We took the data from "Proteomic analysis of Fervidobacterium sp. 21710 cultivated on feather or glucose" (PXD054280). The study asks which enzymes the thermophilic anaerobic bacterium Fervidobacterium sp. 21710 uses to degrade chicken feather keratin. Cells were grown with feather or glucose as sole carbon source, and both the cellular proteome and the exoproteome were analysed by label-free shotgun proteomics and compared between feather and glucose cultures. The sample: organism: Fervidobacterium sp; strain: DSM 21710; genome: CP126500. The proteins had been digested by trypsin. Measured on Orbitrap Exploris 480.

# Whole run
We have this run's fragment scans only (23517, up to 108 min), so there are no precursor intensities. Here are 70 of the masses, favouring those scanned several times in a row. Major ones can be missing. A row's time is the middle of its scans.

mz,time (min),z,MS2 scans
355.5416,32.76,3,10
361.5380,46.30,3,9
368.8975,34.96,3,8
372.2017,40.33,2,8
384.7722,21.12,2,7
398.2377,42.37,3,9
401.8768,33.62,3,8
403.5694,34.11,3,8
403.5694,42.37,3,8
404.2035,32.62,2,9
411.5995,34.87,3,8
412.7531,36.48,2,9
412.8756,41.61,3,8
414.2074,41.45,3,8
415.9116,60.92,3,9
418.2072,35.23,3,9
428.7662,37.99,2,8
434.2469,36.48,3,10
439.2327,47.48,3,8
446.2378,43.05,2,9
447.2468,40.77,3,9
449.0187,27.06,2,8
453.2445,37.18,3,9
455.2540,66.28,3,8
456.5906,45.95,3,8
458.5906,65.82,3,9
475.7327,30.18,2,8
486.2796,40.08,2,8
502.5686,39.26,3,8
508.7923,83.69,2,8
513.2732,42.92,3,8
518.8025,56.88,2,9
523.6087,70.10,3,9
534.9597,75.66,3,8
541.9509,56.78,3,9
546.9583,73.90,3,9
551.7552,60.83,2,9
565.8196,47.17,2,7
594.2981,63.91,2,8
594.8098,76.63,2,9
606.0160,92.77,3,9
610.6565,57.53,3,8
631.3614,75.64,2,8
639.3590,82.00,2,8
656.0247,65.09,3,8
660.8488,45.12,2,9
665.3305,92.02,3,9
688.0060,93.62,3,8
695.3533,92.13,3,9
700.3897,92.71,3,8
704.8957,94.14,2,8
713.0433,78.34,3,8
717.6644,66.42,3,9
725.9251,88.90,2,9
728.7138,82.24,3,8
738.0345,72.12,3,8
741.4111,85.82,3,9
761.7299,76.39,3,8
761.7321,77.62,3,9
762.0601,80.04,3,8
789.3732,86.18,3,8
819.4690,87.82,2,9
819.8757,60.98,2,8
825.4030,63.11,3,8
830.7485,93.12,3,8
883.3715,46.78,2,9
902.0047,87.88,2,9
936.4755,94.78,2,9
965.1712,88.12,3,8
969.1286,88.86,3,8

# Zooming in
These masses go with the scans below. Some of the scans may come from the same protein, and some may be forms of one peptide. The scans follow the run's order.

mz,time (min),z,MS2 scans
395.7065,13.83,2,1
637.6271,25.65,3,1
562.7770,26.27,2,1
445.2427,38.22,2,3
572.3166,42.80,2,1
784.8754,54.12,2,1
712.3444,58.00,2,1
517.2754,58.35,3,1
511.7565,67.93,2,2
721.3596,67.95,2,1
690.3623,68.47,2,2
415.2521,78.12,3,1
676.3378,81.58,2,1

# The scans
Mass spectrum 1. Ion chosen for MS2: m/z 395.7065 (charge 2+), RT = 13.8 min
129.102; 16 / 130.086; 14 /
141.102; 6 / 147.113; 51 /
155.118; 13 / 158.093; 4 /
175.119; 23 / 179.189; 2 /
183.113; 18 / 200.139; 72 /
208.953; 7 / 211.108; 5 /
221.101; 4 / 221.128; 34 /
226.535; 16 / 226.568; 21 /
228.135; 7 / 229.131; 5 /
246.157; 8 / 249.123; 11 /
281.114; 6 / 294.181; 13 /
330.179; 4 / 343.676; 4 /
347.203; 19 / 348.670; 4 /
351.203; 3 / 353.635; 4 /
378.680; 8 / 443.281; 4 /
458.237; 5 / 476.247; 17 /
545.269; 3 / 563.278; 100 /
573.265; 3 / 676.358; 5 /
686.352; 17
Candidate peptides: {"NLSETAR": "99%"}
Source protein: Carbamate kinase (arcC, A0A832IJB1, Fervidobacterium pennivorans)
Matched peaks: 175.12 y1, 246.16 y2, 347.20 y3, 476.25 y4, 563.28 y5, 676.36 y6, 228.14 b2, 158.09 y1-NH3, 229.13 y2-NH3, 330.18 y3-NH3, 458.24 y4-H2O, 545.27 y5-H2O, 211.11 b2-NH3, 200.14 a2

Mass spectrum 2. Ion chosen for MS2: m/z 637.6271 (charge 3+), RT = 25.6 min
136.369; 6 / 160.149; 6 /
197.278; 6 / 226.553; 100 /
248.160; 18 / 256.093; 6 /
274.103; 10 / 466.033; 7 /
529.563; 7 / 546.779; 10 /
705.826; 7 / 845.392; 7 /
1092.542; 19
Candidate peptides: {"DGTINC[Carbamidomethyl]GTPGPHGGNLDTK": "60%"}
Source protein: Acetamidase (JM64_01485, A0A172T1F0, Fervidobacterium pennivorans), if the peptide is right
Matched peaks: 248.16 y2, 1092.54 y11, 546.78 y11++, 705.83 y14++, 274.10 b3, 256.09 b3-H2O

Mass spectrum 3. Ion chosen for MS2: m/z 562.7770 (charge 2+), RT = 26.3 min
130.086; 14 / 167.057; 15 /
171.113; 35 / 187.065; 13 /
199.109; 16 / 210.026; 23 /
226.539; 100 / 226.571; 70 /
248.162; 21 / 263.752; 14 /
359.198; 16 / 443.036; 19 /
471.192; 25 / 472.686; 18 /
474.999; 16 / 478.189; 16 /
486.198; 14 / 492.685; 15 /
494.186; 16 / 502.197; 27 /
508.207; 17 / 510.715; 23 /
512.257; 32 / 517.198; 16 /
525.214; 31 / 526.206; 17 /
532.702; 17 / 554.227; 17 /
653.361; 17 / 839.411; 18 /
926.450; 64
Candidate peptides: {"TPSGEYLETK": "99%"}
Source protein: Vitamin B12-dependent ribonucleotide reductase (ENT78_01165, A0A7V4KBI5, Fervidobacterium pennivorans)
Matched peaks: 248.16 y2, 839.41 y7, 926.45 y8, 512.26 y9++, 199.11 b2, 130.09 y1-NH3, 359.20 y3-H2O, 171.11 a2

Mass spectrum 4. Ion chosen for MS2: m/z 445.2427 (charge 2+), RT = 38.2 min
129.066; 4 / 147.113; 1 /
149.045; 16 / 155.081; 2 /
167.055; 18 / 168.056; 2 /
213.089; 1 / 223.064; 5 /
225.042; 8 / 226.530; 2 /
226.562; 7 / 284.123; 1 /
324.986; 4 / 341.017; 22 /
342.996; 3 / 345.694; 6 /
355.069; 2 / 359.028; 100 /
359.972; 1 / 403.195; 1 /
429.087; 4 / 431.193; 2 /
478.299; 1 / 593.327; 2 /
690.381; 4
Candidate peptides: {"AGAPDAFIK": "90%"}
Source protein: Large ribosomal subunit protein bL12 (rplL, A0A172T4D5, Fervidobacterium pennivorans)
Matched peaks: 147.11 y1, 478.30 y4, 593.33 y5, 690.38 y6, 345.69 y6++, 129.07 b2

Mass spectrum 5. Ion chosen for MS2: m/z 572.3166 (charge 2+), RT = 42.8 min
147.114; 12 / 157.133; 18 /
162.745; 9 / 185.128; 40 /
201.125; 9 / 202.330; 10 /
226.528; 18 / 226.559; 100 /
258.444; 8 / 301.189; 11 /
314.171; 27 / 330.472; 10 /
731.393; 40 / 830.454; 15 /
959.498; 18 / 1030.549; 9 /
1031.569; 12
Candidate peptides: {"IAEVGGEVEIK": "99%"}
Source protein: Large ribosomal subunit protein bL12 (rplL, A0A172T4D5, Fervidobacterium pennivorans)
Matched peaks: 147.11 y1, 731.39 y7, 830.45 y8, 959.50 y9, 1030.55 y10, 185.13 b2, 314.17 b3, 157.13 a2

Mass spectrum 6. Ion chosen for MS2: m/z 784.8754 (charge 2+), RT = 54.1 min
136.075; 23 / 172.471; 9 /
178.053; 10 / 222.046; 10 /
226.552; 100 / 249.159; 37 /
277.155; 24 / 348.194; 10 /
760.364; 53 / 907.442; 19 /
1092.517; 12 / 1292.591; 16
Candidate peptides: {"YLAEGQFPSGSMGPK": "90%"}
Source protein: Carbamate kinase (arcC, A0A832IJB1, Fervidobacterium pennivorans)
Matched peaks: 760.36 y8, 907.44 y9, 1092.52 y11, 1292.59 y13, 277.16 b2, 348.19 b3, 249.16 a2, 136.08 imm Y

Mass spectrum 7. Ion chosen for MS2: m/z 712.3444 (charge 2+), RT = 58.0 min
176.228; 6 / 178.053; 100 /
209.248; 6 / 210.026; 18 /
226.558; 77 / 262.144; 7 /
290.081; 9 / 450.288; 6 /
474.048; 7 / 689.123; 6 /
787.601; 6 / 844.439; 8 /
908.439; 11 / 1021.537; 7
Candidate peptides: {"EC[Carbamidomethyl]LITDM[Oxidation]AVLDK": "55%", "EC[Carbamidomethyl]IITDM[Oxidation]AVLDK": "35%"}
These differ only by I and L, which have the same mass.
Source protein: Carbamate kinase (arcC, A0A832IJB1, Fervidobacterium pennivorans)
Matched peaks for the first candidate: 262.14 y2, 908.44 y8, 1021.54 y9, 290.08 b2, 844.44 y8-CH4SO

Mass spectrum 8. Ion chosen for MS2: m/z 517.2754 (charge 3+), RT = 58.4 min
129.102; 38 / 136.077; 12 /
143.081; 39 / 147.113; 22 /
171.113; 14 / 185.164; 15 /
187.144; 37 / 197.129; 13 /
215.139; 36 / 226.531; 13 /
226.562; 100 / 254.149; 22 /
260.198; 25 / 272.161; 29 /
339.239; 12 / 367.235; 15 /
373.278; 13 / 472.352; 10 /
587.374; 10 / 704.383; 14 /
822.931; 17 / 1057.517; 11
Candidate peptides: {"AAAEEKDTFDVLLK": "90%"}
Source protein: Large ribosomal subunit protein bL12 (rplL, A0A172T4D5, Fervidobacterium pennivorans)
Matched peaks: 147.11 y1, 260.20 y2, 373.28 y3, 187.14 y3++, 472.35 y4, 587.37 y5, 704.38 y12++, 143.08 b2, 129.10 y1-H2O

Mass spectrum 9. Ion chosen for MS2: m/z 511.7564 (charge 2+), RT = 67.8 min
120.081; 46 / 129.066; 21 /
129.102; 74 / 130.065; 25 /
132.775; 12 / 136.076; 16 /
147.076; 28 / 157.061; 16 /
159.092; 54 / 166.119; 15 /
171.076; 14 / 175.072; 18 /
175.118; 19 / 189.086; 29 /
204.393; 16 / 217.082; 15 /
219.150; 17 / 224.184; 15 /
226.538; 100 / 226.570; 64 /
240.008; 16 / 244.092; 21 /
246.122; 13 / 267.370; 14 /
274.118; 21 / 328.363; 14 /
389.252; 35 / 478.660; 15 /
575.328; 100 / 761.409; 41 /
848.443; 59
Candidate peptides: {"SSSWWTLR": "99%"}
Source protein: Uncharacterized protein (JM64_06135, A0A172T3P9, Fervidobacterium pennivorans)
Matched peaks: 175.12 y1, 389.25 y3, 575.33 y4, 761.41 y5, 848.44 y6, 175.07 b2, 157.06 b2-H2O, 244.09 b3-H2O, 147.08 a2, 246.12 int(SW-CO), 274.12 int(SW), 159.09 imm W

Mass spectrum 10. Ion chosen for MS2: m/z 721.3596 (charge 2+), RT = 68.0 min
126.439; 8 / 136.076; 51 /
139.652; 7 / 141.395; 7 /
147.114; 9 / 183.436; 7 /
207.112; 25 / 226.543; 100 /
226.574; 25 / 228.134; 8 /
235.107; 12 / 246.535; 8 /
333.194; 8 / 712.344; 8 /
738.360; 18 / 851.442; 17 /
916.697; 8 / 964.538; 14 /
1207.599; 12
Candidate peptides: {"YANELINYQWK": "99%"}
Source protein: Uncharacterized protein (JM64_06135, A0A172T3P9, Fervidobacterium pennivorans)
Matched peaks: 147.11 y1, 333.19 y2, 738.36 y5, 851.44 y6, 964.54 y7, 1207.60 y9, 235.11 b2, 207.11 a2, 712.34 precursor-H2O++, 228.13 int(IN), 136.08 imm Y

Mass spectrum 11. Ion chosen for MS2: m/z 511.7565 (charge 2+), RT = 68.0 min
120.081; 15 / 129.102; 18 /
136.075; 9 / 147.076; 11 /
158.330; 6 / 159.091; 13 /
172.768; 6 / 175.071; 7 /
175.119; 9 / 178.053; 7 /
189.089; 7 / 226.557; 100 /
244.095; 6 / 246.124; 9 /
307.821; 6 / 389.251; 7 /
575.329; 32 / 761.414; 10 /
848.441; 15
Same precursor as scan 9 and at about the same time. Shared peaks include scan 9's b2, y1, y3, y4, y5 and y6.
Candidate peptides: {"SSSWWTLR": "99%"}
Source protein: Uncharacterized protein (JM64_06135, A0A172T3P9, Fervidobacterium pennivorans)
Matched peaks: 175.12 y1, 389.25 y3, 575.33 y4, 761.41 y5, 848.44 y6, 175.07 b2, 244.10 b3-H2O, 147.08 a2, 159.09 imm W

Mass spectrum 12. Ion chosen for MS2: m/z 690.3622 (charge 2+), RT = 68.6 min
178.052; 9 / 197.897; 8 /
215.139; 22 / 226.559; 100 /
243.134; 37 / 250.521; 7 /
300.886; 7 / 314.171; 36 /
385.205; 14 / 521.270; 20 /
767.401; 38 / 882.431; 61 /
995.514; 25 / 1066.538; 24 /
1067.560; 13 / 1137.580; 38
Candidate peptides: {"IEAAIDFVTSTGR": "99%"}
Source protein: Carbamate kinase (arcC, A0A832IJB1, Fervidobacterium pennivorans)
Matched peaks: 521.27 y5, 767.40 y7, 882.43 y8, 995.51 y9, 1066.54 y10, 1137.58 y11, 243.13 b2, 314.17 b3, 385.21 b4, 215.14 a2

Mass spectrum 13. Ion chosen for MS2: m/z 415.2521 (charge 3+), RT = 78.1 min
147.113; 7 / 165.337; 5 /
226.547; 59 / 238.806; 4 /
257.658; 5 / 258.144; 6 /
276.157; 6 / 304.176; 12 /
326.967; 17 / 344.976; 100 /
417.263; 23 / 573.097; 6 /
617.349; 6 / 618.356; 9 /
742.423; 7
Candidate peptides: {"FRIPLDILEK": "99%"}
Source protein: Acetamidase (JM64_01485, A0A172T1F0, Fervidobacterium pennivorans)
Matched peaks: 147.11 y1, 276.16 y2, 617.35 y5, 304.18 b2, 417.26 b3, 257.66 b4++, 742.42 b6, 258.14 y2-H2O

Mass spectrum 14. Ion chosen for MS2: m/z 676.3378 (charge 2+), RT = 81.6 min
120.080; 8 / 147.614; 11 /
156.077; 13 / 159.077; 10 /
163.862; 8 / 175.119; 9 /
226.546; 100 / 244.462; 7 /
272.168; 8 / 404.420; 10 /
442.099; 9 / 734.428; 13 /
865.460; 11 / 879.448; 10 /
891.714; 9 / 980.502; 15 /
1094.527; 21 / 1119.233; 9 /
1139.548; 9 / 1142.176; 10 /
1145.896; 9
Candidate peptides: {"SAVNDMAEFVLR": "99%"}
Source protein: Acetamidase (JM64_01485, A0A172T1F0, Fervidobacterium pennivorans)
Matched peaks: 175.12 y1, 734.43 y6, 865.46 y7, 980.50 y8, 1094.53 y9, 159.08 b2, 120.08 imm F

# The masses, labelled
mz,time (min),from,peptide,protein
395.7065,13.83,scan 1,NLSETAR,arcC
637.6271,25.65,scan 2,DGTINC[Carbamidomethyl]GTPGPHGGNLDTK (uncertain),"Acetamidase (A0A172T1F0), if the peptide is right"
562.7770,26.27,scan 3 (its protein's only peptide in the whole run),TPSGEYLETK,Vitamin B12-dependent ribonucleotide reductase (A0A7V4KBI5) (rests on one peptide)
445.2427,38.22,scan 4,AGAPDAFIK,rplL
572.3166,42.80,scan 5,IAEVGGEVEIK,rplL
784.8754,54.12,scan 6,YLAEGQFPSGSMGPK,arcC
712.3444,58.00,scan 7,EC[Carbamidomethyl]LITDM[Oxidation]AVLDK (I or L uncertain),arcC
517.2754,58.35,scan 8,AAAEEKDTFDVLLK,rplL
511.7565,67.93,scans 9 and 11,SSSWWTLR,Uncharacterized protein (A0A172T3P9)
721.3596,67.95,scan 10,YANELINYQWK,Uncharacterized protein (A0A172T3P9)
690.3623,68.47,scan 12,IEAAIDFVTSTGR,arcC
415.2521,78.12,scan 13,FRIPLDILEK,Acetamidase (A0A172T1F0)
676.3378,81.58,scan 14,SAVNDMAEFVLR,Acetamidase (A0A172T1F0)

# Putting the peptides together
- Scans 1, 6, 7 and 12: 4 peptides of Carbamate kinase (arcC, A0A832IJB1, Fervidobacterium pennivorans). These scans cover residues 29-35 and 260-299 of its 311 residues.
- Scans 4, 5 and 8: 3 peptides of Large ribosomal subunit protein bL12 (rplL, A0A172T4D5, Fervidobacterium pennivorans). These scans cover residues 52-65, 96-104 and 119-129 of its 129 residues.
- Scans 9, 10 and 11: 2 peptides of Uncharacterized protein (JM64_06135, A0A172T3P9, Fervidobacterium pennivorans). These scans cover residues 132-139 and 204-214 of its 718 residues.
- Scans 13 and 14: 2 peptides of Acetamidase (JM64_01485, A0A172T1F0, Fervidobacterium pennivorans). These scans cover residues 242-253 and 286-295 of its 303 residues. Scan 2 may belong here too.